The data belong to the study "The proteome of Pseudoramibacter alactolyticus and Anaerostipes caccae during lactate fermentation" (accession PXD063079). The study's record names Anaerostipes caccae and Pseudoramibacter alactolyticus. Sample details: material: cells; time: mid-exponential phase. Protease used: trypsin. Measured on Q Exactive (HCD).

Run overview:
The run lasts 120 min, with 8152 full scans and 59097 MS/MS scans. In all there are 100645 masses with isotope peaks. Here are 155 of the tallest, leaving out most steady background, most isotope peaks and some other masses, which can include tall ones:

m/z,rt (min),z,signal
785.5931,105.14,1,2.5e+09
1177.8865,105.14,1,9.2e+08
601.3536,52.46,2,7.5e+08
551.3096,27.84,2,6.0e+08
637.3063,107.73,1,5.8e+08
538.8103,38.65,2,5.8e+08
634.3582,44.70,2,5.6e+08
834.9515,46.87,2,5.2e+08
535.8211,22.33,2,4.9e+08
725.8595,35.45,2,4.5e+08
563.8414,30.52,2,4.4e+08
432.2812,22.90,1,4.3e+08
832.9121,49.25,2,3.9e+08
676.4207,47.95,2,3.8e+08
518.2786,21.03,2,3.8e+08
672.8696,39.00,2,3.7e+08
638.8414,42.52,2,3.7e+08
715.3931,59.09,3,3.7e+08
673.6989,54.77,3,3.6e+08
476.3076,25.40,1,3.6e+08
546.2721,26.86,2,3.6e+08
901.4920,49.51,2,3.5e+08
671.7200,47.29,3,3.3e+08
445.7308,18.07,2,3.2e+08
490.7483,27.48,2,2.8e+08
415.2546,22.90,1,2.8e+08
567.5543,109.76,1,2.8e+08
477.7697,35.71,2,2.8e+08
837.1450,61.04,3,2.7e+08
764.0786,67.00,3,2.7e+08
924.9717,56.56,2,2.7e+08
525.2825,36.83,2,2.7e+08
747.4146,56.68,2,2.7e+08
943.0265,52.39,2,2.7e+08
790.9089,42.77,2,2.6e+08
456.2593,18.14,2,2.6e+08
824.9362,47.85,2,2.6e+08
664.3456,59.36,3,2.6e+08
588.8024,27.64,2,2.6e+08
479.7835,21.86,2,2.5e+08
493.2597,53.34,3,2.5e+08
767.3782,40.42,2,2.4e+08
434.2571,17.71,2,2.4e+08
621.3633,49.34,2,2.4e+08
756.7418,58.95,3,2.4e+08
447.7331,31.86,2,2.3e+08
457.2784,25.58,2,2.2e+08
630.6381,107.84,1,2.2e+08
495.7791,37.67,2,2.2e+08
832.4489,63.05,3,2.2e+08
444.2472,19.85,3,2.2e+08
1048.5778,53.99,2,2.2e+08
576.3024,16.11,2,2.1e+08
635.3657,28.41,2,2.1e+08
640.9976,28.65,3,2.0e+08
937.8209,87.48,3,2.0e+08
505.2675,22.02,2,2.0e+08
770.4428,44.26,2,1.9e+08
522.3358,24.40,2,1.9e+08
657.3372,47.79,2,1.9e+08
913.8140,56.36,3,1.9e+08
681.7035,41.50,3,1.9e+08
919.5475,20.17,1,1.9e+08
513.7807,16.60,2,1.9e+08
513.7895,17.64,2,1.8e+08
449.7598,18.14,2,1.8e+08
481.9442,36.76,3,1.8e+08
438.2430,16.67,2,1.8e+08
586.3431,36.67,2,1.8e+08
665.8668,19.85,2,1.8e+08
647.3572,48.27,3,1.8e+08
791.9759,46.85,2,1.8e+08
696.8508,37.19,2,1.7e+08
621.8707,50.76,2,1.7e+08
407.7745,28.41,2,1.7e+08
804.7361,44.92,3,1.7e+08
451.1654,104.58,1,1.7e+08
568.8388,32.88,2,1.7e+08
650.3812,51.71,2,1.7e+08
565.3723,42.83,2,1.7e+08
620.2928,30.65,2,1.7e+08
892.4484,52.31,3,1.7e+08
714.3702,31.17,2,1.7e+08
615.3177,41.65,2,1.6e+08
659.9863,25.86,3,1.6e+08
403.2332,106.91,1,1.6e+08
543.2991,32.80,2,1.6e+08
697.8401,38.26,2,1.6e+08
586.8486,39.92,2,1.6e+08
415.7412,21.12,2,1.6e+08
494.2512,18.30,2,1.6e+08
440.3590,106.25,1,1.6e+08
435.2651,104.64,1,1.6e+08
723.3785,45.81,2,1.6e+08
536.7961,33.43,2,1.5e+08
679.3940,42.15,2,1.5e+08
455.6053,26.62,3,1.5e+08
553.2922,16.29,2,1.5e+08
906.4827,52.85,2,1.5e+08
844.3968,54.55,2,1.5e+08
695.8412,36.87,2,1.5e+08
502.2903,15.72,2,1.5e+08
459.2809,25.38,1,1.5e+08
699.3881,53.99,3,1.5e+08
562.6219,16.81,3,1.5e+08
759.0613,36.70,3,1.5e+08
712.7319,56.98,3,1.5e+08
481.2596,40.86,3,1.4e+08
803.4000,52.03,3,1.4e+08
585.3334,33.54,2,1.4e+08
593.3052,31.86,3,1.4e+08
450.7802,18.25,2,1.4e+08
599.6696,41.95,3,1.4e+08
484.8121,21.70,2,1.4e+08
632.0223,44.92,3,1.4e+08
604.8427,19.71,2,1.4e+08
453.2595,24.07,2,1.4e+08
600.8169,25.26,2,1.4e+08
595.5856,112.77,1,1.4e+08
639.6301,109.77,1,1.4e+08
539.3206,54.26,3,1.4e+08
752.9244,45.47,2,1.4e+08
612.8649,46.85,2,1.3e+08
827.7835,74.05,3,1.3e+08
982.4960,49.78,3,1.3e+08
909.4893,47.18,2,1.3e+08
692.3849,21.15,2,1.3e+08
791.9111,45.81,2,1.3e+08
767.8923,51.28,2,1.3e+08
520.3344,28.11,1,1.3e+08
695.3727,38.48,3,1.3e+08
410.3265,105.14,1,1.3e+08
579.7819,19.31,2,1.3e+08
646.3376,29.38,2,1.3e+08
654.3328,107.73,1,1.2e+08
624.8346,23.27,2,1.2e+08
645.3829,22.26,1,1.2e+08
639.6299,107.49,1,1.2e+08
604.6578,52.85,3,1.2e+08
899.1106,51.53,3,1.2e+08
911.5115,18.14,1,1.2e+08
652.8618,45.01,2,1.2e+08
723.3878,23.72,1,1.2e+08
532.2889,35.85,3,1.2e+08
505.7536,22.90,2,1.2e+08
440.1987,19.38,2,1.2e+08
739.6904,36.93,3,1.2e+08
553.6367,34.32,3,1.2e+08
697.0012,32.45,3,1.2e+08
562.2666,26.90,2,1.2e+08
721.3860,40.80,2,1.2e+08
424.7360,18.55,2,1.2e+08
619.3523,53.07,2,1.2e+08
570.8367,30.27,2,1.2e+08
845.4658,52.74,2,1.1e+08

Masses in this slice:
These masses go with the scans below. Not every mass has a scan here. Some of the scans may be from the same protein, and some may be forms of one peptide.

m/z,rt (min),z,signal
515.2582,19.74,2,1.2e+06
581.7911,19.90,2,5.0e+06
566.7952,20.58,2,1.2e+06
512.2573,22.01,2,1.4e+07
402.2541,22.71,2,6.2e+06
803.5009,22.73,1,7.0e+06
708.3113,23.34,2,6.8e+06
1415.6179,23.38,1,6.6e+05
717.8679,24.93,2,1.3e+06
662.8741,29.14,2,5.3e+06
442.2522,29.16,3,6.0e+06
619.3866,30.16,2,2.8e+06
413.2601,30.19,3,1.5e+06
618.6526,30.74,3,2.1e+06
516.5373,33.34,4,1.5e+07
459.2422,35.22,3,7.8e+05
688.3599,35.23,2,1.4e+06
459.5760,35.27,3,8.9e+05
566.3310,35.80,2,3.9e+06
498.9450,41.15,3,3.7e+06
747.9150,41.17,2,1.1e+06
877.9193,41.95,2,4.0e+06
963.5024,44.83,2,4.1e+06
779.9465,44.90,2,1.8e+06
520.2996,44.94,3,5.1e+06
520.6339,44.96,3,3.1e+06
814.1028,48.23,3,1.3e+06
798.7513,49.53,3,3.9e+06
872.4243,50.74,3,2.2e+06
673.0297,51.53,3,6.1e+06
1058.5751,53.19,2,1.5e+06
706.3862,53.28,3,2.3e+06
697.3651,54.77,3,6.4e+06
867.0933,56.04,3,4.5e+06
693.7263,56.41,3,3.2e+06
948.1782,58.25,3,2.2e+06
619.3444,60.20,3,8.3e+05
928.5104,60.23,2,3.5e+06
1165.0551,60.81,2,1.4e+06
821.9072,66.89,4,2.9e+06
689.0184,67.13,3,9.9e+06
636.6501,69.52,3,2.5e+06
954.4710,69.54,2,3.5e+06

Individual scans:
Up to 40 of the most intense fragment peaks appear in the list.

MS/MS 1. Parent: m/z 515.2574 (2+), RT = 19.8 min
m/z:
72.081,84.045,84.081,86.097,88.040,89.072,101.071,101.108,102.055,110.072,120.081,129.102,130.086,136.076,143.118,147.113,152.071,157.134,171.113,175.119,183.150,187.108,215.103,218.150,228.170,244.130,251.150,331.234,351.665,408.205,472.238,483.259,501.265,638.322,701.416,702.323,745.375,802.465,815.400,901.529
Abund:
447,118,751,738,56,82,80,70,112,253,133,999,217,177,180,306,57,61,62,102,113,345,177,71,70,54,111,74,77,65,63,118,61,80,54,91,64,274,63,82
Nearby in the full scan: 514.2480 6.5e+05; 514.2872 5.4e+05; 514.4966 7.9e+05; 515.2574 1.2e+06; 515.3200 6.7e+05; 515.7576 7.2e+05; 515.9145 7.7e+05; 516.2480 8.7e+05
Assigned peaks: 72.08 = immonium V, 84.05 = immonium E-H2O, 84.08 = immonium K-NH3, 86.10 = immonium L/I, 88.04 = a1, 101.11 = immonium K, 102.06 = immonium E, 110.07 = immonium H, 129.10 = y1-H2O, 130.09 = y1-NH3, 147.11 = y1, 187.11 = a2, 215.10 = b2, 351.67 = y6++, 408.21 = y7++, 483.26 = parent-CH4SO++, 501.27 = y5-CH4SO, 638.32 = y6-CH4SO, 702.32 = y6, 815.40 = y7
Possible identities:
1. DVLHM[Oxidation]AAEK	90%

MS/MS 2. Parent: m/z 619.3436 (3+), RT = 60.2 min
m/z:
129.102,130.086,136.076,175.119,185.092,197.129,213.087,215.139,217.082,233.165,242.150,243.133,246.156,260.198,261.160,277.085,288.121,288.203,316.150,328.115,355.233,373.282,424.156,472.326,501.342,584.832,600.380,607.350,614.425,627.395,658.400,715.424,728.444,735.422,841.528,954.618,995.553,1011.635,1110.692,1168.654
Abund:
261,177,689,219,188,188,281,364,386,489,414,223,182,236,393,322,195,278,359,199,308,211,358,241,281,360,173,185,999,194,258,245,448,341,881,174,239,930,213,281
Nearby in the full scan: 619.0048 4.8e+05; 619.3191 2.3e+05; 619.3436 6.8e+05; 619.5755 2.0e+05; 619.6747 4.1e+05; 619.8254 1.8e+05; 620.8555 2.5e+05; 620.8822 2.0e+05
Assigned peaks: 129.10 = y1-H2O, 130.09 = y1-NH3, 217.08 = b2, 260.20 = y2, 316.15 = b3, 328.12 = int(PDD), 355.23 = int(ILQ), 373.28 = y3, 501.34 = y4, 584.83 = y10++, 614.43 = y5, 1168.65 = y10
Possible identities:
1. TDVLTASPDDNILQLLK	90%

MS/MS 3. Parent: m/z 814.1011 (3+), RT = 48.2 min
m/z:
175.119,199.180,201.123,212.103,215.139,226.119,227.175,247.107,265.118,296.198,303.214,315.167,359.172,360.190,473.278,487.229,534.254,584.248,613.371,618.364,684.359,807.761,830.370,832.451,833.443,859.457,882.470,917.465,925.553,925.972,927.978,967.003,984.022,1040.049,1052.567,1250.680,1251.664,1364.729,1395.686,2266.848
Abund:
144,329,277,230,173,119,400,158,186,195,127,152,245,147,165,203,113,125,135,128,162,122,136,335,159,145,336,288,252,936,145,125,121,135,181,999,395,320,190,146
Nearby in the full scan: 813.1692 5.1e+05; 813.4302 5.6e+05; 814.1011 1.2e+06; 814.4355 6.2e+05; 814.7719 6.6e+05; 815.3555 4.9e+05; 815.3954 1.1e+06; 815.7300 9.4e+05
Assigned peaks: 175.12 = y1, 199.18 = a2, 201.12 = int(TV), 212.10 = int(PN), 215.14 = int(LT), 227.18 = b2, 247.11 = int(YT-H2O), 265.12 = int(YT), 303.21 = y2, 359.17 = int(PNF), 473.28 = b4-H2O, 487.23 = int(PNFQ), 618.36 = y5, 684.36 = y18+++, 882.47 = y7, 917.47 = y16-NH3++, 925.97 = y16++, 967.00 = y17-NH3++, 1052.57 = y9, 1250.68 = y11, 1364.73 = y12
Possible identities:
1. LLYTVPNFQNPTGLTYSVEKR	90%

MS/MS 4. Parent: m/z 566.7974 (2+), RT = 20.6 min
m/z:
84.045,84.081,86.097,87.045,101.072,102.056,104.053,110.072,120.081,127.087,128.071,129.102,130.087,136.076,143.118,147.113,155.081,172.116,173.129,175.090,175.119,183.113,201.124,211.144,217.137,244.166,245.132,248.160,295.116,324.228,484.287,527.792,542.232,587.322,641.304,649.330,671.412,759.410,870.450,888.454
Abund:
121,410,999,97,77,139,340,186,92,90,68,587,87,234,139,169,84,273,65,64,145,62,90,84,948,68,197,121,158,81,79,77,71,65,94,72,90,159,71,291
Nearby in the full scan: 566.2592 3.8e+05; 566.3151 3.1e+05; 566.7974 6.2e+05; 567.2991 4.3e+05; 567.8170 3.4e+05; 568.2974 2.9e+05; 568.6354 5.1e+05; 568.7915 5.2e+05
Assigned peaks: 84.05 = immonium E-H2O, 84.08 = immonium K-NH3, 86.10 = immonium L/I, 101.07 = immonium Q, 102.06 = immonium E, 104.05 = immonium M, 110.07 = immonium H, 120.08 = immonium F, 129.10 = y1-H2O, 130.09 = y1-NH3, 147.11 = y1, 173.13 = int(VT-CO), 183.11 = int(VT-H2O), 201.12 = int(VT), 217.14 = a2, 245.13 = b2, 248.16 = y2, 484.29 = y4, 542.23 = int(EFQH), 759.41 = y6, 870.45 = y7-H2O, 888.45 = y7
Possible identities:
1. MIEFQHVTK	99%

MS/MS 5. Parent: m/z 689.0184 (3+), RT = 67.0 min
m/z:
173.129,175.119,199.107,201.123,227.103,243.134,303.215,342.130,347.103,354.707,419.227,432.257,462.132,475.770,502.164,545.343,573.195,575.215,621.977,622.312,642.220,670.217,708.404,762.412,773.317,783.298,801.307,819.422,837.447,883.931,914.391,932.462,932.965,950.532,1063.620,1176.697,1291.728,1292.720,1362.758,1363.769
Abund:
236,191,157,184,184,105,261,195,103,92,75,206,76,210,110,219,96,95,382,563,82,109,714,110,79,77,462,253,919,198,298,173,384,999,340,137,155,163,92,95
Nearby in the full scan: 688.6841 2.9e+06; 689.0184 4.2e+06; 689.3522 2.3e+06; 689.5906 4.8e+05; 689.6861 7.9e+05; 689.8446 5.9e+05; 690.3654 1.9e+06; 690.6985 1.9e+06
Assigned peaks: 173.13 = a2, 175.12 = y1, 199.11 = int(PE-CO), 201.12 = b2, 227.10 = int(PE), 243.13 = int(LE), 303.22 = y2, 342.13 = int(PED), 347.10 = int(DC[Carbamidomethyl]A), 354.71 = y5++, 419.23 = y6++, 432.26 = y3, 462.13 = int(DC[Carbamidomethyl]AD), 475.77 = y7++, 502.16 = int(PEDC[Carbamidomethyl]), 545.34 = y4, 573.20 = int(PEDC[Carbamidomethyl]A), 621.98 = y15+++, 622.31 = y15+++ isotope, 708.40 = y5, 773.32 = b7, 819.42 = y13++, 837.45 = y6, 883.93 = y14++, 932.46 = y15++, 932.97 = y15++ isotope, 950.53 = y7, 1063.62 = y8, 1176.70 = y9, 1291.73 = y10, 1292.72 = y10 isotope, 1362.76 = y11, 1363.77 = y11 isotope
Possible identities:
1. LSPEDC[Carbamidomethyl]ADLILEYIEKR via the M+1 peak	99%

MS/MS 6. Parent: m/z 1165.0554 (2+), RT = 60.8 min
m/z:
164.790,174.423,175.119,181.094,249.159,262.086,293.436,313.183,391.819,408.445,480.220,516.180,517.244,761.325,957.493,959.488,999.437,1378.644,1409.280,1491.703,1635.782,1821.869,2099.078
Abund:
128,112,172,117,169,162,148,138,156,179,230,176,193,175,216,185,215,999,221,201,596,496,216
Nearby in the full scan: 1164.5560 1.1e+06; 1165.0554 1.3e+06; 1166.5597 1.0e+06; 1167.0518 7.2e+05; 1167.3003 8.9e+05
Assigned peaks: 175.12 = y1, 262.09 = b3, 1378.64 = y12, 1635.78 = y15, 1821.87 = y16
Possible identities:
1. GGM[Oxidation]FVWGSLPEGESSLELFDR	90%

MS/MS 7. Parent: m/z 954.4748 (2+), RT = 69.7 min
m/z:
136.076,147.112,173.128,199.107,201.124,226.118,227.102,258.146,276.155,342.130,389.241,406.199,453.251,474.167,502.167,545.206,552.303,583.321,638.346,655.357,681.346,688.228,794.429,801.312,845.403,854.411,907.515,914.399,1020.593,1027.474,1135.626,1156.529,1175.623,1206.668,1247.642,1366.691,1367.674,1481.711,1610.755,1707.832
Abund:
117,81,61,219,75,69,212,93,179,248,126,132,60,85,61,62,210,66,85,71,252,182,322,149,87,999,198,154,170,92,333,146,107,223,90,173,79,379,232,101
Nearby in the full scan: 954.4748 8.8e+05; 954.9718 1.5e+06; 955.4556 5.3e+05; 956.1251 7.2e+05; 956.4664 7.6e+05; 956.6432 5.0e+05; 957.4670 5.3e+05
Assigned peaks: 136.08 = immonium Y, 147.11 = y1, 173.13 = a2, 199.11 = int(PE-CO), 201.12 = b2, 227.10 = int(PE), 258.15 = y2-H2O, 276.16 = y2, 342.13 = int(PED), 389.24 = y3, 406.20 = int(LEY), 552.30 = y4, 681.35 = y5, 688.23 = int(PEDC[Carbamidomethyl]AD), 794.43 = y6, 845.40 = y14-H2O++, 854.41 = y14++, 907.52 = y7, 1020.59 = y8, 1135.63 = y9, 1206.67 = y10, 1366.69 = y11, 1481.71 = y12, 1610.76 = y13, 1707.83 = y14
Possible identities:
1. LSPEDC[Carbamidomethyl]ADLILEYIEK	99%

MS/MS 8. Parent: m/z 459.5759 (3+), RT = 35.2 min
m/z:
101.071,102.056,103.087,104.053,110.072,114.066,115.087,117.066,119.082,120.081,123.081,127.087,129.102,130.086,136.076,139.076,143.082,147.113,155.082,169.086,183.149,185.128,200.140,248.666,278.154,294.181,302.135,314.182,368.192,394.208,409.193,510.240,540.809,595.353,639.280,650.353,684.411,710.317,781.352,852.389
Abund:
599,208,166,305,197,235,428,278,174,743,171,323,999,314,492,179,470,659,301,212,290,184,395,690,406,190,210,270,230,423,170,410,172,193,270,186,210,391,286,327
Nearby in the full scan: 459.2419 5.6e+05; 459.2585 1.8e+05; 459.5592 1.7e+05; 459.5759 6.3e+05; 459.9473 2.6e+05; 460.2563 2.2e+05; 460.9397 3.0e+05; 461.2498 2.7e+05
Assigned peaks: 102.06 = immonium E, 104.05 = immonium M, 129.10 = y1-H2O, 130.09 = y1-NH3, 147.11 = y1, 200.14 = b2, 278.15 = y2, 302.14 = int(AET), 314.18 = b3, 394.21 = b4-NH3, 409.19 = y3, 510.24 = y4, 595.35 = b6, 639.28 = y5, 710.32 = y6, 781.35 = y7, 852.39 = y8
Possible identities:
1. AKNPLAAAETMMK via the M+1 peak	99%

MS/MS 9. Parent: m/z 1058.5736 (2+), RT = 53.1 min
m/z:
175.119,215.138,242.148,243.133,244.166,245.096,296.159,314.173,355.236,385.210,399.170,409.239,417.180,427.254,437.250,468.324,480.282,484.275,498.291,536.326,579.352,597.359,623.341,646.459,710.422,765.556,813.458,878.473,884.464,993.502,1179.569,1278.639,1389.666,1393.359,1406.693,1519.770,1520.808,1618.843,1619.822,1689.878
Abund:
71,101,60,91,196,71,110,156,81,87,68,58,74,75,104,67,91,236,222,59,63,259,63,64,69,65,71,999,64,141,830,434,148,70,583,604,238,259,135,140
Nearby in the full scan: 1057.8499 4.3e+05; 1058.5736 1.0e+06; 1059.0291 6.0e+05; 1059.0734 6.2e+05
Assigned peaks: 175.12 = y1, 215.14 = a2, 242.15 = int(IQ), 243.13 = b2, 296.16 = b3-H2O, 314.17 = b3, 355.24 = int(ALAV), 409.24 = b4-H2O, 427.25 = b4, 437.25 = y3, 480.28 = b5-H2O, 498.29 = b5, 536.33 = y4, 579.35 = b6-H2O, 597.36 = b6, 878.47 = y8, 993.50 = y9, 1179.57 = y11, 1278.64 = y12, 1389.67 = y13-NH3, 1406.69 = y13, 1519.77 = y14, 1618.84 = y15, 1689.88 = y16
Possible identities:
1. EIALAVIQVGEDPASSVYVR	99%

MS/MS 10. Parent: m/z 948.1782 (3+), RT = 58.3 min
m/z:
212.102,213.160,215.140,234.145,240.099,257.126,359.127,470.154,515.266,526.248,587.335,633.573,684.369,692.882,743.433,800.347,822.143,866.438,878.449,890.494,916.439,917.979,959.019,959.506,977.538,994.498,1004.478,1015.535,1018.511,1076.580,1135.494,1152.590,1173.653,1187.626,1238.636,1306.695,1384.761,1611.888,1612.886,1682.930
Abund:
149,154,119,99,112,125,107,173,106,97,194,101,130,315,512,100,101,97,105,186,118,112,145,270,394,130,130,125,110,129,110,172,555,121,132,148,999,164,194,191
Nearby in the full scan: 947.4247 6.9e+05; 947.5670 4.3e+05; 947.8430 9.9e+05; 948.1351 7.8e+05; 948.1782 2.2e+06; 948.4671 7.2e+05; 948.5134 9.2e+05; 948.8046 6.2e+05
Assigned peaks: 212.10 = int(PN), 213.16 = b2, 257.13 = int(QQ), 587.34 = y10++, 684.37 = y12-NH3++, 692.88 = y12++, 743.43 = y6, 890.49 = y7, 959.02 = y18++, 959.51 = y8-H2O, 977.54 = y8, 1015.54 = y19++, 1173.65 = y10, 1306.70 = y24-NH3++, 1384.76 = y12, 1611.89 = y15, 1612.89 = y15 isotope, 1682.93 = y16
Possible identities:
1. VIQQDDIISFAGGLPNPVSFPKEELK via the M+1 peak	90%

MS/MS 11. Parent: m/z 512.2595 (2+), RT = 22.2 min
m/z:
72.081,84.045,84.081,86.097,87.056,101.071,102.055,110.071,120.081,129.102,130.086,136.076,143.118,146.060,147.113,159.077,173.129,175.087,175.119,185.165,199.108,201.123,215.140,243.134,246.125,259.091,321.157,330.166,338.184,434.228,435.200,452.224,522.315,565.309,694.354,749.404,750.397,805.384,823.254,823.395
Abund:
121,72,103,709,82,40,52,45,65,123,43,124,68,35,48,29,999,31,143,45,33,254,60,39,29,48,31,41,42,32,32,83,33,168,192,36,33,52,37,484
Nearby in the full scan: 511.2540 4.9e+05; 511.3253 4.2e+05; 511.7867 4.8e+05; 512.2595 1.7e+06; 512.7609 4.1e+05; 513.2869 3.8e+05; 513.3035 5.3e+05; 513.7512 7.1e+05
Assigned peaks: 84.05 = immonium E-H2O, 86.10 = immonium L/I, 87.06 = immonium N, 102.06 = immonium E, 136.08 = immonium Y, 173.13 = a2, 175.12 = y1, 201.12 = b2, 215.14 = int(LE-CO), 243.13 = int(LE), 259.09 = int(EE), 321.16 = y2-NH3, 330.17 = b3, 338.18 = y2, 435.20 = y3-NH3, 452.22 = y3, 565.31 = y4, 694.35 = y5, 805.38 = y6-H2O, 823.40 = y6
Possible identities:
1. SLEELNYR	99%

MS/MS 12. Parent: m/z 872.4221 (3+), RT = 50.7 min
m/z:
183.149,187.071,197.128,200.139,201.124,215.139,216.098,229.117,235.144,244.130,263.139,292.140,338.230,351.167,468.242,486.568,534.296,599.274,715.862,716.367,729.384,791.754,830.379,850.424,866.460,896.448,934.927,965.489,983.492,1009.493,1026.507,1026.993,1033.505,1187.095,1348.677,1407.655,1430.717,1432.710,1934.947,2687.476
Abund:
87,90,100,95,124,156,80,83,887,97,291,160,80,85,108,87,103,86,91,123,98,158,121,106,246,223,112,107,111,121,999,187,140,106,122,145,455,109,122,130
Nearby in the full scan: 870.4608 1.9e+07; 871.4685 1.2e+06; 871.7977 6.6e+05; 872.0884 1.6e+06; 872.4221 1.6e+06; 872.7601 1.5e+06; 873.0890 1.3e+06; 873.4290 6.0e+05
Assigned peaks: 187.07 = int(EG), 197.13 = int(PV), 201.12 = int(LS), 229.12 = int(VE), 235.14 = a2, 263.14 = b2, 292.14 = int(PGH), 715.86 = y12++, 716.37 = y12++ isotope, 830.38 = y6, 983.49 = y17++, 1009.49 = y8-NH3, 1026.51 = y8, 1026.99 = y18++, 1430.72 = y12
Possible identities:
1. YVEGLSVM[Oxidation]MGTPGHIPVYNQMFK via the M+1 peak	45%
2. YVEGLSVMM[Oxidation]GTPGHIPVYNQMFK via the M+1 peak	40%
The site of the modification is ambiguous.

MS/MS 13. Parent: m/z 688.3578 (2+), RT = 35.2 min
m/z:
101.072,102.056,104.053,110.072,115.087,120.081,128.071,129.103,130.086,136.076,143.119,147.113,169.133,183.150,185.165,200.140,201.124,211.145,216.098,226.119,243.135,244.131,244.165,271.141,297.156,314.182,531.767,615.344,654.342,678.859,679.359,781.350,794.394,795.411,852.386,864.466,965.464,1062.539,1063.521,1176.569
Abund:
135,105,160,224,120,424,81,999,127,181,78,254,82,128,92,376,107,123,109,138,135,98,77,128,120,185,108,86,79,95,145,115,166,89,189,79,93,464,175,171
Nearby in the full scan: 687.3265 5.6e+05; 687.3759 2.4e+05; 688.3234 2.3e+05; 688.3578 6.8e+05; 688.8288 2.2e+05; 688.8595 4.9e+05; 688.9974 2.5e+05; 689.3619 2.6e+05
Assigned peaks: 102.06 = immonium E, 104.05 = immonium M, 129.10 = y1-H2O, 130.09 = y1-NH3, 147.11 = y1, 200.14 = b2, 297.16 = b3-NH3, 314.18 = b3, 531.77 = y10++, 679.36 = parent-H2O++, 781.35 = y7, 852.39 = y8, 965.46 = y9, 1062.54 = y10, 1176.57 = y11
Possible identities:
1. AKNPLAAAETMMK	99%

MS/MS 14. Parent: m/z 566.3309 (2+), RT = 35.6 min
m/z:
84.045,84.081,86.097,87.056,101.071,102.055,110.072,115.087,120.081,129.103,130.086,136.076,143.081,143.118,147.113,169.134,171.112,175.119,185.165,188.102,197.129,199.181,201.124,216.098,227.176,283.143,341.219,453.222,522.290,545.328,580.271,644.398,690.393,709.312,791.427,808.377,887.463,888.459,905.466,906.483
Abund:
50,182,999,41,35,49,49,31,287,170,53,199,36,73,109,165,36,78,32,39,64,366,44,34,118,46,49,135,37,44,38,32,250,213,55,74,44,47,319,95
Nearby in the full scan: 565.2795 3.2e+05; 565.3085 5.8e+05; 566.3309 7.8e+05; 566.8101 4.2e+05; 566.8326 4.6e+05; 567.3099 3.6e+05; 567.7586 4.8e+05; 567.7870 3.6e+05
Assigned peaks: 86.10 = immonium L/I, 87.06 = immonium N, 120.08 = immonium F, 175.12 = y1, 188.10 = int(NT-CO), 199.18 = a2, 216.10 = int(NT), 227.18 = b2, 341.22 = b3, 522.29 = b5-NH3, 690.39 = y6, 888.46 = y8-NH3
Possible identities:
1. ILNTPASFIR	90%

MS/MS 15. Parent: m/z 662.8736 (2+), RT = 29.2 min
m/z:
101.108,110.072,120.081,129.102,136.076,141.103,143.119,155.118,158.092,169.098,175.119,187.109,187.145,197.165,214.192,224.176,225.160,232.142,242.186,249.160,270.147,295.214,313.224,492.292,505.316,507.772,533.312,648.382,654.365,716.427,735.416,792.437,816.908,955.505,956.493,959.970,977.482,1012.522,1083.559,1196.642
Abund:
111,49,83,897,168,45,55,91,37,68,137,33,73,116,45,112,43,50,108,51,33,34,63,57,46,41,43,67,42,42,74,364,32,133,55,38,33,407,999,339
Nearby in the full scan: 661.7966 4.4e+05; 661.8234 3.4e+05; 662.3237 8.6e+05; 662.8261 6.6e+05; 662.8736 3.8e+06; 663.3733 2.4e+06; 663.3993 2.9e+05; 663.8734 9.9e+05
Assigned peaks: 101.11 = a1, 120.08 = immonium F, 136.08 = immonium Y, 158.09 = y1-NH3, 175.12 = y1, 214.19 = a2, 224.18 = b2-H2O, 225.16 = b2-NH3, 232.14 = y2, 242.19 = b2, 295.21 = b3-H2O, 313.22 = b3, 492.29 = y4, 505.32 = a5, 533.31 = b5, 648.38 = y6, 654.37 = parent-NH3++, 735.42 = y7, 792.44 = y8, 955.51 = y9, 1012.52 = y10, 1083.56 = y11, 1196.64 = y12
Possible identities:
1. KLAGYGSGVFLGR	99%

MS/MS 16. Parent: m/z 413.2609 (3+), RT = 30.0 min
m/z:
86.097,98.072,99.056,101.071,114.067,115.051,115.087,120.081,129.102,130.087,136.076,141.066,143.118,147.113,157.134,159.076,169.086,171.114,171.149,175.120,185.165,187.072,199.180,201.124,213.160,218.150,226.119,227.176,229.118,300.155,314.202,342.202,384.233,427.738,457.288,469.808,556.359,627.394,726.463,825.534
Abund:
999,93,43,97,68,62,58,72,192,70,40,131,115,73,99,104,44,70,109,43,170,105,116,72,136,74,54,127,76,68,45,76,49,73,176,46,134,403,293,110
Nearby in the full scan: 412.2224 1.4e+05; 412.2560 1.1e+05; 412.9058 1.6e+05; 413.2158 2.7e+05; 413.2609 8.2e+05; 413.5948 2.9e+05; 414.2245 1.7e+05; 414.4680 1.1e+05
Assigned peaks: 86.10 = immonium L/I, 129.10 = y1-H2O, 130.09 = y1-NH3, 143.12 = int(VA-CO), 147.11 = y1, 159.08 = a2, 171.11 = int(VA), 185.17 = int(LV-CO), 187.07 = b2, 199.18 = int(IL-CO), 201.12 = int(DI-CO), 213.16 = int(LV), 227.18 = int(IL), 229.12 = int(DI), 300.16 = b3, 314.20 = y6++, 342.20 = int(DIL), 384.23 = int(AVGR), 457.29 = y4, 469.81 = y9++, 556.36 = y5, 627.39 = y6, 726.46 = y7, 825.53 = y8
Possible identities:
1. ADILVVAVGRPK	99%

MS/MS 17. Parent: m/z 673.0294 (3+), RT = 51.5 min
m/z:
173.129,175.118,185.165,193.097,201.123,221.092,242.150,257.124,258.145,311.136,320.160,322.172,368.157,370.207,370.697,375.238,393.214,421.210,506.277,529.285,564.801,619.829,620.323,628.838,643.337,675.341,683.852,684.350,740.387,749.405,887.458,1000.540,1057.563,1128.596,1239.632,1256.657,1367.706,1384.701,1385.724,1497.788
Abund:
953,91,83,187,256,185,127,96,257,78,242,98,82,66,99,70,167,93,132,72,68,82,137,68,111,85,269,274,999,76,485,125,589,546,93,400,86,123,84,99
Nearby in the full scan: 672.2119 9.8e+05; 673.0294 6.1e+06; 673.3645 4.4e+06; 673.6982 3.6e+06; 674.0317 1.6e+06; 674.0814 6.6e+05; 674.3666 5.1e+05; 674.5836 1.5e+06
Assigned peaks: 173.13 = a2, 175.12 = y1, 193.10 = int(GY-CO), 201.12 = b2, 221.09 = int(GY), 242.15 = int(IQ), 257.12 = int(QQ), 258.15 = b3, 320.16 = int(GYV), 322.17 = y5++, 370.21 = int(IQQ), 370.70 = y6++, 375.24 = y3, 393.21 = a4, 421.21 = b4, 506.28 = y4, 529.29 = y9++, 564.80 = y10++, 619.83 = y11-H2O++, 620.32 = y11-NH3++, 628.84 = y11++, 643.34 = y5, 683.85 = y12-H2O++, 684.35 = y12-NH3++, 740.39 = y6, 749.41 = y13++, 887.46 = y7, 1000.54 = y8, 1057.56 = y9, 1128.60 = y10, 1239.63 = y11-NH3, 1256.66 = y11, 1367.71 = y12-NH3, 1384.70 = y12, 1497.79 = y13
Possible identities:
1. SIGYVIQQAGLFPHMTVR	99%

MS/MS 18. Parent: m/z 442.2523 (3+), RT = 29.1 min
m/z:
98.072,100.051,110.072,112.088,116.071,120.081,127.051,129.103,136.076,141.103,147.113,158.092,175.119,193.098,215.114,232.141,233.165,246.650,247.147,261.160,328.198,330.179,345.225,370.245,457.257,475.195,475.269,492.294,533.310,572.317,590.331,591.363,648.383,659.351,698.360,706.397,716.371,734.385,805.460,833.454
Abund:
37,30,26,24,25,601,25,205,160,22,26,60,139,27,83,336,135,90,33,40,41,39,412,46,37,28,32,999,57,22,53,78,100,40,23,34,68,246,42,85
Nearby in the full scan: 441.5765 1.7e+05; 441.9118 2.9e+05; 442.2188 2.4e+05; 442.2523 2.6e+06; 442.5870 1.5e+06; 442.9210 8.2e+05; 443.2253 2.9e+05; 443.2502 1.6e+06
Same neutral mass as scan 15, in a different charge state and at about the same time. Shared peaks include that scan's b5, y1, y2, y4 and y6.
Assigned peaks: 112.09 = immonium R-NH3, 120.08 = immonium F, 136.08 = immonium Y, 158.09 = y1-NH3, 175.12 = y1, 215.11 = y2-NH3, 232.14 = y2, 233.17 = int(FL-CO), 246.65 = y4++, 261.16 = int(FL), 328.20 = y3-NH3, 330.18 = b7-H2O++, 345.23 = y3, 370.25 = b4, 475.27 = y4-NH3, 492.29 = y4, 533.31 = b5, 572.32 = b6-H2O, 590.33 = b6, 591.36 = y5, 648.38 = y6, 659.35 = b7-H2O, 716.37 = b8-H2O, 734.39 = b8, 805.46 = a9, 833.45 = b9
Possible identities:
1. KLAGYGSGVFLGR	99%

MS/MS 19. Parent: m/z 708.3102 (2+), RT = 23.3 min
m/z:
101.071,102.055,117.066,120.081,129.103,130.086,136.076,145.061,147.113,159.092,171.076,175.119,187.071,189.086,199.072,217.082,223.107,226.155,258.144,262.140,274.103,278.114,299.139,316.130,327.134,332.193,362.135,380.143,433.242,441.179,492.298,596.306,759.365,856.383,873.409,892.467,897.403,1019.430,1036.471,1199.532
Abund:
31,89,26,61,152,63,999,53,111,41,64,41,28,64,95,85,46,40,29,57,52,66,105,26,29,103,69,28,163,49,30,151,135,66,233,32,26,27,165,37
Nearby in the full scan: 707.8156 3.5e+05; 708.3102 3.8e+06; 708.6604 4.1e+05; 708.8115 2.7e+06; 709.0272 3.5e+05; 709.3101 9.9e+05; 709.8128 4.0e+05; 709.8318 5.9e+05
Assigned peaks: 101.07 = immonium Q, 102.06 = a1, 129.10 = y1-H2O, 130.09 = y1-NH3, 136.08 = immonium Y, 147.11 = y1, 189.09 = a2, 199.07 = b2-H2O, 217.08 = b2, 258.14 = y2-NH3, 278.11 = int(YN), 299.14 = int(YY-CO), 327.13 = int(YY), 332.19 = y3, 362.14 = b3-H2O, 380.14 = b3, 433.24 = y4, 441.18 = int(YYN), 596.31 = y5, 759.37 = y6, 856.38 = y7-NH3, 873.41 = y7, 1036.47 = y8, 1199.53 = y9
Possible identities:
1. ESYYNYYTGQK	99%

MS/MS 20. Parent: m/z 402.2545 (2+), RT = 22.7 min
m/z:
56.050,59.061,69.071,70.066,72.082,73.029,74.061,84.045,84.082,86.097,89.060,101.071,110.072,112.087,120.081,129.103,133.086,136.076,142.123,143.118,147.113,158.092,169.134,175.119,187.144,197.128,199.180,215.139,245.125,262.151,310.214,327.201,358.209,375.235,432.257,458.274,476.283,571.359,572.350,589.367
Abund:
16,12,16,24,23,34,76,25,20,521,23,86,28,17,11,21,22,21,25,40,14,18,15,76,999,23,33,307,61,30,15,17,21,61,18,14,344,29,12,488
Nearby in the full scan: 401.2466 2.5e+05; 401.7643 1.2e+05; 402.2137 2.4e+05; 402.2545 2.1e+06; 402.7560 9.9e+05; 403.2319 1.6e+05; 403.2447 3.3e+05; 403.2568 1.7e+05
Assigned peaks: 74.06 = a1, 86.10 = immonium L/I, 112.09 = immonium R-NH3, 158.09 = y1-NH3, 175.12 = y1, 187.14 = a2, 197.13 = b2-H2O, 215.14 = b2, 245.13 = y2-NH3, 262.15 = y2, 310.21 = b3-H2O, 358.21 = y3-NH3, 375.24 = y3, 458.27 = y4-H2O, 476.28 = y4, 571.36 = y5-H2O, 589.37 = y5
Possible identities:
1. TLITISR	99%

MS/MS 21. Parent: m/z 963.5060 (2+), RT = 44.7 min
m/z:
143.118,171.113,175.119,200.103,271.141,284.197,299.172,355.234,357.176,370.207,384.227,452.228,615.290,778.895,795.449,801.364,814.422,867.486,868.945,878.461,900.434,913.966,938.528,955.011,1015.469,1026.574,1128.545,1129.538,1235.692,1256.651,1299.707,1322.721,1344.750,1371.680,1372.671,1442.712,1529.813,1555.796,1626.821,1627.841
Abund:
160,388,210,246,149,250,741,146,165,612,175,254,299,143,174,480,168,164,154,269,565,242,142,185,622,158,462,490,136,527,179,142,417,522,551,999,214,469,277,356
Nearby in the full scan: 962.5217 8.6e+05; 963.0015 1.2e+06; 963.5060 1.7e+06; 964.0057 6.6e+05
Assigned peaks: 143.12 = a2, 171.11 = b2, 175.12 = y1, 200.10 = int(AQ), 271.14 = int(AQA), 299.17 = b3, 370.21 = b4, 384.23 = int(AQAL), 452.23 = y3, 615.29 = y4, 801.36 = y5, 868.95 = y14-H2O++, 900.43 = y6, 1015.47 = y7, 1128.55 = y8, 1256.65 = y9, 1371.68 = y10, 1442.71 = y11, 1555.80 = y12, 1626.82 = y13
Possible identities:
1. VAQALADKLDVWYYNR via the M+1 peak	99%

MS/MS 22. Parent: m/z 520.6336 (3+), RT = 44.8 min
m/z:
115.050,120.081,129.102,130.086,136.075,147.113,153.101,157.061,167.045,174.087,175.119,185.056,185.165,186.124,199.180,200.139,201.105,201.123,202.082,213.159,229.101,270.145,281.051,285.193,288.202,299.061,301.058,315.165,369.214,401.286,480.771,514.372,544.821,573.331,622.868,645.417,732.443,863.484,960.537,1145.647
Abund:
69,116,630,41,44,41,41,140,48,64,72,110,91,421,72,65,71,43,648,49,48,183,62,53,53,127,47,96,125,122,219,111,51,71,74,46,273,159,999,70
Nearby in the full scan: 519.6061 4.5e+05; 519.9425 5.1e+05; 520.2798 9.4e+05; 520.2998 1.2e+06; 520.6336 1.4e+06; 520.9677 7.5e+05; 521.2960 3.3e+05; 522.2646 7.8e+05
Assigned peaks: 174.09 = a2, 175.12 = y1, 185.06 = b2-NH3, 185.17 = int(IV-CO), 186.12 = int(GK), 201.11 = int(PM-CO), 202.08 = b2, 213.16 = int(IV), 229.10 = int(PM), 285.19 = int(VGK), 288.20 = y2, 315.17 = b3, 401.29 = y3, 480.77 = y8++, 514.37 = y4, 544.82 = y9++, 573.33 = y10++, 622.87 = y11++, 645.42 = y5, 732.44 = y6, 863.48 = y7, 960.54 = y8, 1145.65 = y10
Possible identities:
1. SNIVGKPMSMLLLR via the M+1 peak	99%

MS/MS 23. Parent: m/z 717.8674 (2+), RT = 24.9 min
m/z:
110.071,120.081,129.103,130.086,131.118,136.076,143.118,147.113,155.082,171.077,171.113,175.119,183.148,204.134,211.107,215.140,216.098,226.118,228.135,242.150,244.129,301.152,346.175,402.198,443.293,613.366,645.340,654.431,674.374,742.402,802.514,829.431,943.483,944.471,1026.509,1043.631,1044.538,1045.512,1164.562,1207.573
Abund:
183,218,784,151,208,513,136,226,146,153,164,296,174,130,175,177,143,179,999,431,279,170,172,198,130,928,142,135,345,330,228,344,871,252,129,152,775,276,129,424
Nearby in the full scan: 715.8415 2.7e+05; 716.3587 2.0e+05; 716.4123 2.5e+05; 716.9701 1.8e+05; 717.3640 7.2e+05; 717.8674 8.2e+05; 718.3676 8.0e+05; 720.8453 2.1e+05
Assigned peaks: 136.08 = immonium Y, 175.12 = y1, 211.11 = b2-NH3, 216.10 = int(TN), 228.14 = b2, 613.37 = y5, 742.40 = y6, 829.43 = y7, 943.48 = y8, 1026.51 = y9-H2O, 1044.54 = y9, 1207.57 = y10
Possible identities:
1. LNYTNSEPEVIR	99%

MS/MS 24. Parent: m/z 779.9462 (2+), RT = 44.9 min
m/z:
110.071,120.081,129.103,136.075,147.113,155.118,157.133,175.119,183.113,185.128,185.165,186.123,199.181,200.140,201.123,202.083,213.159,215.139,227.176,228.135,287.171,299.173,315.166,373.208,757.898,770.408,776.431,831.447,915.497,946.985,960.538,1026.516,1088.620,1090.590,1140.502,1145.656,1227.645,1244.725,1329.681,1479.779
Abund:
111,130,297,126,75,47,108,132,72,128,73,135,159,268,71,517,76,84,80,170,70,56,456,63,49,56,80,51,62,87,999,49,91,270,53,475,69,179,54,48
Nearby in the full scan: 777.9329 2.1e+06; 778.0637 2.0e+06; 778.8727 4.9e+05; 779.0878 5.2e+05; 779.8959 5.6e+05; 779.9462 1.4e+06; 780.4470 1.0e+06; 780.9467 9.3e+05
Assigned peaks: 175.12 = y1, 185.17 = int(IV-CO), 186.12 = int(GK), 199.18 = int(LL-CO), 200.14 = int(NI-CO), 202.08 = b2, 213.16 = int(IV), 227.18 = int(LL), 228.14 = int(NI), 287.17 = a3, 315.17 = b3, 960.54 = y8, 1145.66 = y10, 1244.73 = y11
Possible identities:
1. SNIVGKPMSMLLLR	90%

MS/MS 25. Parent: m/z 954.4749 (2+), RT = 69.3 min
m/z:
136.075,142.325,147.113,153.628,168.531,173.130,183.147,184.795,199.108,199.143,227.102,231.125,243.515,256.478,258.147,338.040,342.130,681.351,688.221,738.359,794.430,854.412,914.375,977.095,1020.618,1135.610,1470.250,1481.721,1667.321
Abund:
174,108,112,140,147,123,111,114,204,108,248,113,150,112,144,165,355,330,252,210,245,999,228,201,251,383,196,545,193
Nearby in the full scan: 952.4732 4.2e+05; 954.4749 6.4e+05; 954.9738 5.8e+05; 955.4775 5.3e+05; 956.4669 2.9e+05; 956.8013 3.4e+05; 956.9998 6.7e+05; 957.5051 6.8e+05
Same precursor as scan 7 and at about the same time. Recurring here: scan 7's y1, y5, y6, y9, y12 and y14++.
Assigned peaks: 136.08 = immonium Y, 147.11 = y1, 173.13 = a2, 199.11 = int(PE-CO), 227.10 = int(PE), 258.15 = y2-H2O, 342.13 = int(PED), 681.35 = y5, 688.22 = int(PEDC[Carbamidomethyl]AD), 794.43 = y6, 854.41 = y14++, 1135.61 = y9, 1481.72 = y12
Possible identities:
1. LSPEDC[Carbamidomethyl]ADLILEYIEK	90%

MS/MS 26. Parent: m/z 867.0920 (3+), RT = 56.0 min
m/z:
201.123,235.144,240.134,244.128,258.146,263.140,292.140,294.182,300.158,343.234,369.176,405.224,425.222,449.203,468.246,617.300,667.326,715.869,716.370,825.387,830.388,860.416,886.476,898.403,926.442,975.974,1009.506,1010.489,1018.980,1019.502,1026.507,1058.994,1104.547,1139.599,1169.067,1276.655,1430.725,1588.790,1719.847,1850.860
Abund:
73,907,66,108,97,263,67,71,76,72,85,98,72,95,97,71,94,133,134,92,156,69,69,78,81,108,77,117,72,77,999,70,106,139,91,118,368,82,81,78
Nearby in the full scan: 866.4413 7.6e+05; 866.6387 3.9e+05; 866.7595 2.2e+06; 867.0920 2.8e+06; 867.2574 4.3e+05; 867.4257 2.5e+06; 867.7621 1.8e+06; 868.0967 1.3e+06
Assigned peaks: 201.12 = int(LS), 235.14 = a2, 240.13 = int(GLS-H2O), 258.15 = int(GLS), 263.14 = b2, 292.14 = int(PGH), 294.18 = y2, 300.16 = int(EGL), 405.22 = int(PGHI), 425.22 = y3, 449.20 = b4, 667.33 = y5, 715.87 = y12++, 716.37 = y12++ isotope, 830.39 = y6, 860.42 = y15++, 1010.49 = y18-NH3++, 1018.98 = y18++, 1026.51 = y8, 1139.60 = y9, 1276.66 = y10, 1430.73 = y12, 1588.79 = y14, 1719.85 = y15, 1850.86 = y16
Possible identities:
1. YVEGLSVMMGTPGHIPVYNQMFK via the M+1 peak	99%

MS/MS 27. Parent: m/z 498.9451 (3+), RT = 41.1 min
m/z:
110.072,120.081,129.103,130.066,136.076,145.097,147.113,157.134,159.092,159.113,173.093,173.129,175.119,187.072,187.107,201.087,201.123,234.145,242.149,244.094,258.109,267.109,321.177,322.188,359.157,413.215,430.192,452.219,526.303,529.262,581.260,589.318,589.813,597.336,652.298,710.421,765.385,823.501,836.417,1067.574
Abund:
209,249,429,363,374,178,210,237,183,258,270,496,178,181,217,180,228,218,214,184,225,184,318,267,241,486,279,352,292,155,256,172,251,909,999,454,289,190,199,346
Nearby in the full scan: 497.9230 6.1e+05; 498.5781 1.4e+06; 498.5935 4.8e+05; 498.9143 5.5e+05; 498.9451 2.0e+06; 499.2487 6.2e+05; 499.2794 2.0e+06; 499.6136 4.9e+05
Assigned peaks: 110.07 = immonium H, 129.10 = y1-H2O, 147.11 = y1, 159.11 = a2, 187.11 = b2, 322.19 = int(ALH), 413.22 = y3, 526.30 = y4, 589.32 = y10-H2O++, 597.34 = y5, 710.42 = y6, 823.50 = y7, 1067.57 = y9
Possible identities:
1. VSLQDELIALHEK	99%
Another precursor seems to contribute: ATDAAVEAIAEMSSK/3 at m/z 498.58, with 173.09 = b2, 234.15 = y2, 321.18 = y3, 359.16 = b4, 430.19 = b5, 452.22 = y4, 529.26 = b6, 581.26 = y5, 652.30 = y6, 765.39 = y7, 836.42 = y8

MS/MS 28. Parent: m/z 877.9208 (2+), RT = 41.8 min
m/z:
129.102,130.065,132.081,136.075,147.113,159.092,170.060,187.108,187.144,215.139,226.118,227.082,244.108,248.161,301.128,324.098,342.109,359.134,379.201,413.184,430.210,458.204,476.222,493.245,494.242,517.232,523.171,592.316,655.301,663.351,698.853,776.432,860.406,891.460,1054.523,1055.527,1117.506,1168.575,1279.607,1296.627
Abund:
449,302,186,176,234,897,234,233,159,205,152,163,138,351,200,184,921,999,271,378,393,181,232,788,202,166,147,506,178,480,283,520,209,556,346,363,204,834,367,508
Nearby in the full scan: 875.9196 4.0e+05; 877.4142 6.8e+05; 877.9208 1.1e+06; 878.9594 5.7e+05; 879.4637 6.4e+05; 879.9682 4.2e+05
Assigned peaks: 129.10 = y1-H2O, 136.08 = immonium Y, 147.11 = y1, 159.09 = immonium W, 244.11 = b2, 248.16 = y2, 359.13 = b3, 379.20 = y3, 430.21 = a4, 458.20 = b4, 476.22 = y4-NH3, 493.25 = y4, 592.32 = y5, 663.35 = y6, 776.43 = y7, 891.46 = y8, 1054.52 = y9, 1055.53 = y9 isotope, 1168.58 = y10, 1279.61 = y11-NH3, 1296.63 = y11
Possible identities:
1. WGDVQNYDLAVNMTK via the M+1 peak	99%

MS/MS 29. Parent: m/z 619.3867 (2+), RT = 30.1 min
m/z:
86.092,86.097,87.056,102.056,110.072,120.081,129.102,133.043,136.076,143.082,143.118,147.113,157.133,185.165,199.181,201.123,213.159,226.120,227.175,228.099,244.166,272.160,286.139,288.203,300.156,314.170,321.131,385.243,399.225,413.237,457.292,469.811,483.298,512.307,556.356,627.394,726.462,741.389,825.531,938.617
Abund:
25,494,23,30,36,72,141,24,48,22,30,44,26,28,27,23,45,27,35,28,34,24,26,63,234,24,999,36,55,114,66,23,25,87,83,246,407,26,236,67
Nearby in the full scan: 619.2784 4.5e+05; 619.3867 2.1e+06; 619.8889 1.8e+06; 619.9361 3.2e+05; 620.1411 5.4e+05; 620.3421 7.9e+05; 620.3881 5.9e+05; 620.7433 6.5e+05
The same neutral mass as scan 16, in a different charge state and at about the same time. Recurring here: that scan's b3, y1, y4, y5, y6, y7, y8 and y9++.
Assigned peaks: 86.10 = immonium L/I, 129.10 = y1-H2O, 147.11 = y1, 185.17 = int(LV-CO), 199.18 = int(IL-CO), 213.16 = int(LV), 227.18 = int(IL), 244.17 = y2, 272.16 = a3, 300.16 = b3, 385.24 = a4, 413.24 = b4, 457.29 = y4, 469.81 = y9++, 512.31 = b5, 556.36 = y5, 627.39 = y6, 726.46 = y7, 825.53 = y8, 938.62 = y9
Possible identities:
1. ADILVVAVGRPK	99%

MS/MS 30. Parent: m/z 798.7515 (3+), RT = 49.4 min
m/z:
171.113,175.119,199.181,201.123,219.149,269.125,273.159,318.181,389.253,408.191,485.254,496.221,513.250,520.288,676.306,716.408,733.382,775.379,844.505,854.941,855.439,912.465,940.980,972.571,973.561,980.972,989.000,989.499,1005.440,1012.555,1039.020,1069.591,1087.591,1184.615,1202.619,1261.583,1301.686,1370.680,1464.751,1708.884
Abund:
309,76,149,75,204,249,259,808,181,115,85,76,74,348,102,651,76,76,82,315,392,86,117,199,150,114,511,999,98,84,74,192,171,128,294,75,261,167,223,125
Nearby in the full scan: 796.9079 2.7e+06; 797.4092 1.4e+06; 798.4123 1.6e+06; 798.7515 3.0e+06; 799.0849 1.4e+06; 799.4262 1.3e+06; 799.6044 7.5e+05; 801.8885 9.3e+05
Assigned peaks: 171.11 = b2, 175.12 = y1, 269.13 = int(PGN), 318.18 = b3, 408.19 = int(PFY), 513.25 = int(PGNPF), 520.29 = y4, 676.31 = int(PGNPFY), 716.41 = y6, 844.51 = y7, 854.94 = y14++, 855.44 = y14++ isotope, 912.47 = b9-NH3, 972.57 = y8, 989.00 = y17++, 989.50 = y17++ isotope, 1087.59 = y9, 1184.62 = y10-H2O, 1202.62 = y10, 1301.69 = y11, 1464.75 = y12, 1708.88 = y14
Possible identities:
1. VAFVPGNPFYVDDQKPVPTFR via the M+1 peak	95%

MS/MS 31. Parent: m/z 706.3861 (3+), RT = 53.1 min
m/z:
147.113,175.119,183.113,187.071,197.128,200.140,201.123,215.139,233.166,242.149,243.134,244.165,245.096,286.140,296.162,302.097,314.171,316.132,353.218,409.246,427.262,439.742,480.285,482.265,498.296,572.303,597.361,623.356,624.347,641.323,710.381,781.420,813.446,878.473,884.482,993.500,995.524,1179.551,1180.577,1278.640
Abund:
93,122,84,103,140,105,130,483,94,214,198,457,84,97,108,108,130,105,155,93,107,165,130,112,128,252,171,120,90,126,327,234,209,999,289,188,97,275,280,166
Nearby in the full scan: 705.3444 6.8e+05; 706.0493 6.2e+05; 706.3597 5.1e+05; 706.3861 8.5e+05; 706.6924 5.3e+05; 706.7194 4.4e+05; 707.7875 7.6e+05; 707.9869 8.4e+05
Assigned peaks: 175.12 = y1, 187.07 = int(GE), 215.14 = a2, 242.15 = int(IQ), 243.13 = b2, 286.14 = int(VGE), 296.16 = b3-H2O, 302.10 = int(GED), 314.17 = b3, 409.25 = b4-H2O, 427.26 = b4, 439.74 = y8++, 480.29 = b5-H2O, 498.30 = b5, 597.36 = b6, 623.36 = y5, 710.38 = y6, 781.42 = y7, 878.47 = y8, 993.50 = y9, 1179.55 = y11, 1278.64 = y12
Possible identities:
1. EIALAVIQVGEDPASSVYVR via the M+1 peak	99%

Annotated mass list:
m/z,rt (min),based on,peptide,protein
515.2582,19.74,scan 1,DVLHM[Oxidation]AAEK,Cytidylate kinase (B0MA51)
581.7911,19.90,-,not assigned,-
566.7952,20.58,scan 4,MIEFQHVTK,proV
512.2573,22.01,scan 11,SLEELNYR,Cytidylate kinase (B0MA51)
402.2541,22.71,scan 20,TLITISR,Cytidylate kinase (B0MA51)
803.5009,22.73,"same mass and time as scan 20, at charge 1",TLITISR,Cytidylate kinase (B0MA51)
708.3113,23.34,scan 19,ESYYNYYTGQK,Cytidylate kinase (B0MA51)
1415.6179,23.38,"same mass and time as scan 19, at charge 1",ESYYNYYTGQK,Cytidylate kinase (B0MA51)
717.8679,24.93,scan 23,LNYTNSEPEVIR,"Aminotransferase, class I/II (B0M9M0)"
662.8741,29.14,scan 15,KLAGYGSGVFLGR,Cytidylate kinase (B0MA51)
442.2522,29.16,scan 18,KLAGYGSGVFLGR,Cytidylate kinase (B0MA51)
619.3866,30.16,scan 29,ADILVVAVGRPK,folD
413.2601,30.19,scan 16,ADILVVAVGRPK,folD
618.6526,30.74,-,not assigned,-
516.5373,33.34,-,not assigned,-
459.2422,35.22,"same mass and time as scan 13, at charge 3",AKNPLAAAETMMK,proV
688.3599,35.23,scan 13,AKNPLAAAETMMK,proV
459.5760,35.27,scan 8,AKNPLAAAETMMK via the M+1 peak,proV
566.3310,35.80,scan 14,ILNTPASFIR,"Aminotransferase, class I/II (B0M9M0)"
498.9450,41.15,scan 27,VSLQDELIALHEK,proV
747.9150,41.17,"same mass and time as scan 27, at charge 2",VSLQDELIALHEK,proV
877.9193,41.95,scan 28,WGDVQNYDLAVNMTK via the M+1 peak,Cytidylate kinase (B0MA51)
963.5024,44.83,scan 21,VAQALADKLDVWYYNR via the M+1 peak,Cytidylate kinase (B0MA51)
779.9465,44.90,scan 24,SNIVGKPMSMLLLR,folD
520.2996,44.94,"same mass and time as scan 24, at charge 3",SNIVGKPMSMLLLR,folD
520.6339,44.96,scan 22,SNIVGKPMSMLLLR via the M+1 peak,folD
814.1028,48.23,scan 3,LLYTVPNFQNPTGLTYSVEKR,"Aminotransferase, class I/II (B0M9M0)"
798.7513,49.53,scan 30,VAFVPGNPFYVDDQKPVPTFR via the M+1 peak,"Aminotransferase, class I/II (B0M9M0)"
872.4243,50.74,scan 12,YVEGLSVM[Oxidation]MGTPGHIPVYNQMFK via the M+1 peak (site uncertain),Cytidylate kinase (B0MA51)
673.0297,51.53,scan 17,SIGYVIQQAGLFPHMTVR,proV
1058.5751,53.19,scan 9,EIALAVIQVGEDPASSVYVR,folD
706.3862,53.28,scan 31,EIALAVIQVGEDPASSVYVR via the M+1 peak,folD
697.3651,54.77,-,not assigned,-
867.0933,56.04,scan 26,YVEGLSVMMGTPGHIPVYNQMFK via the M+1 peak,Cytidylate kinase (B0MA51)
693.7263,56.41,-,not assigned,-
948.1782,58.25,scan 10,VIQQDDIISFAGGLPNPVSFPKEELK via the M+1 peak,"Aminotransferase, class I/II (B0M9M0)"
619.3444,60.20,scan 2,TDVLTASPDDNILQLLK,proV
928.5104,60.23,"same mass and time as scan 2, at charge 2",TDVLTASPDDNILQLLK,proV
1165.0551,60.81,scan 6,GGM[Oxidation]FVWGSLPEGESSLELFDR,"Aminotransferase, class I/II (B0M9M0)"
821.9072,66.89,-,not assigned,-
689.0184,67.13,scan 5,LSPEDC[Carbamidomethyl]ADLILEYIEKR via the M+1 peak,Cytidylate kinase (B0MA51)
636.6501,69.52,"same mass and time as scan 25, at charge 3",LSPEDC[Carbamidomethyl]ADLILEYIEK,Cytidylate kinase (B0MA51)
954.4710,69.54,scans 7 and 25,LSPEDC[Carbamidomethyl]ADLILEYIEK,Cytidylate kinase (B0MA51)

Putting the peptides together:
- Scans 1, 5, 7, 11, 12, 15, 18, 19, 20, 21, 25, 26 and 28: 10 peptides of Cytidylate kinase (ANACAC_00425, B0MA51, Anaerostipes caccae). These scans cover residues 4-10, 19-43, 53-60, 65-87, 95-107 and 156-198 of its 202 residues.
- Scans 2, 4, 8, 13, 17 and 27: 5 peptides of Quaternary amine transport ATP-binding protein (proV, B0MJK1, Anaerostipes caccae). These scans cover residues 1-9, 76-93, 172-184 and 303-332 of its 393 residues.
- Scans 3, 6, 10, 14, 23 and 30: 6 peptides of Aminotransferase, class I/II (ANACAC_00242, B0M9M0, Anaerostipes caccae). These scans cover residues 8-17, 22-47, 165-185, 321-341 and 347-379 of its 392 residues.
- Scans 9, 16, 22, 24, 29 and 31: 3 peptides of Bifunctional protein FolD (folD, B0MJ49, Anaerostipes caccae). These scans cover residues 31-50, 166-179 and 201-212 of its 282 residues.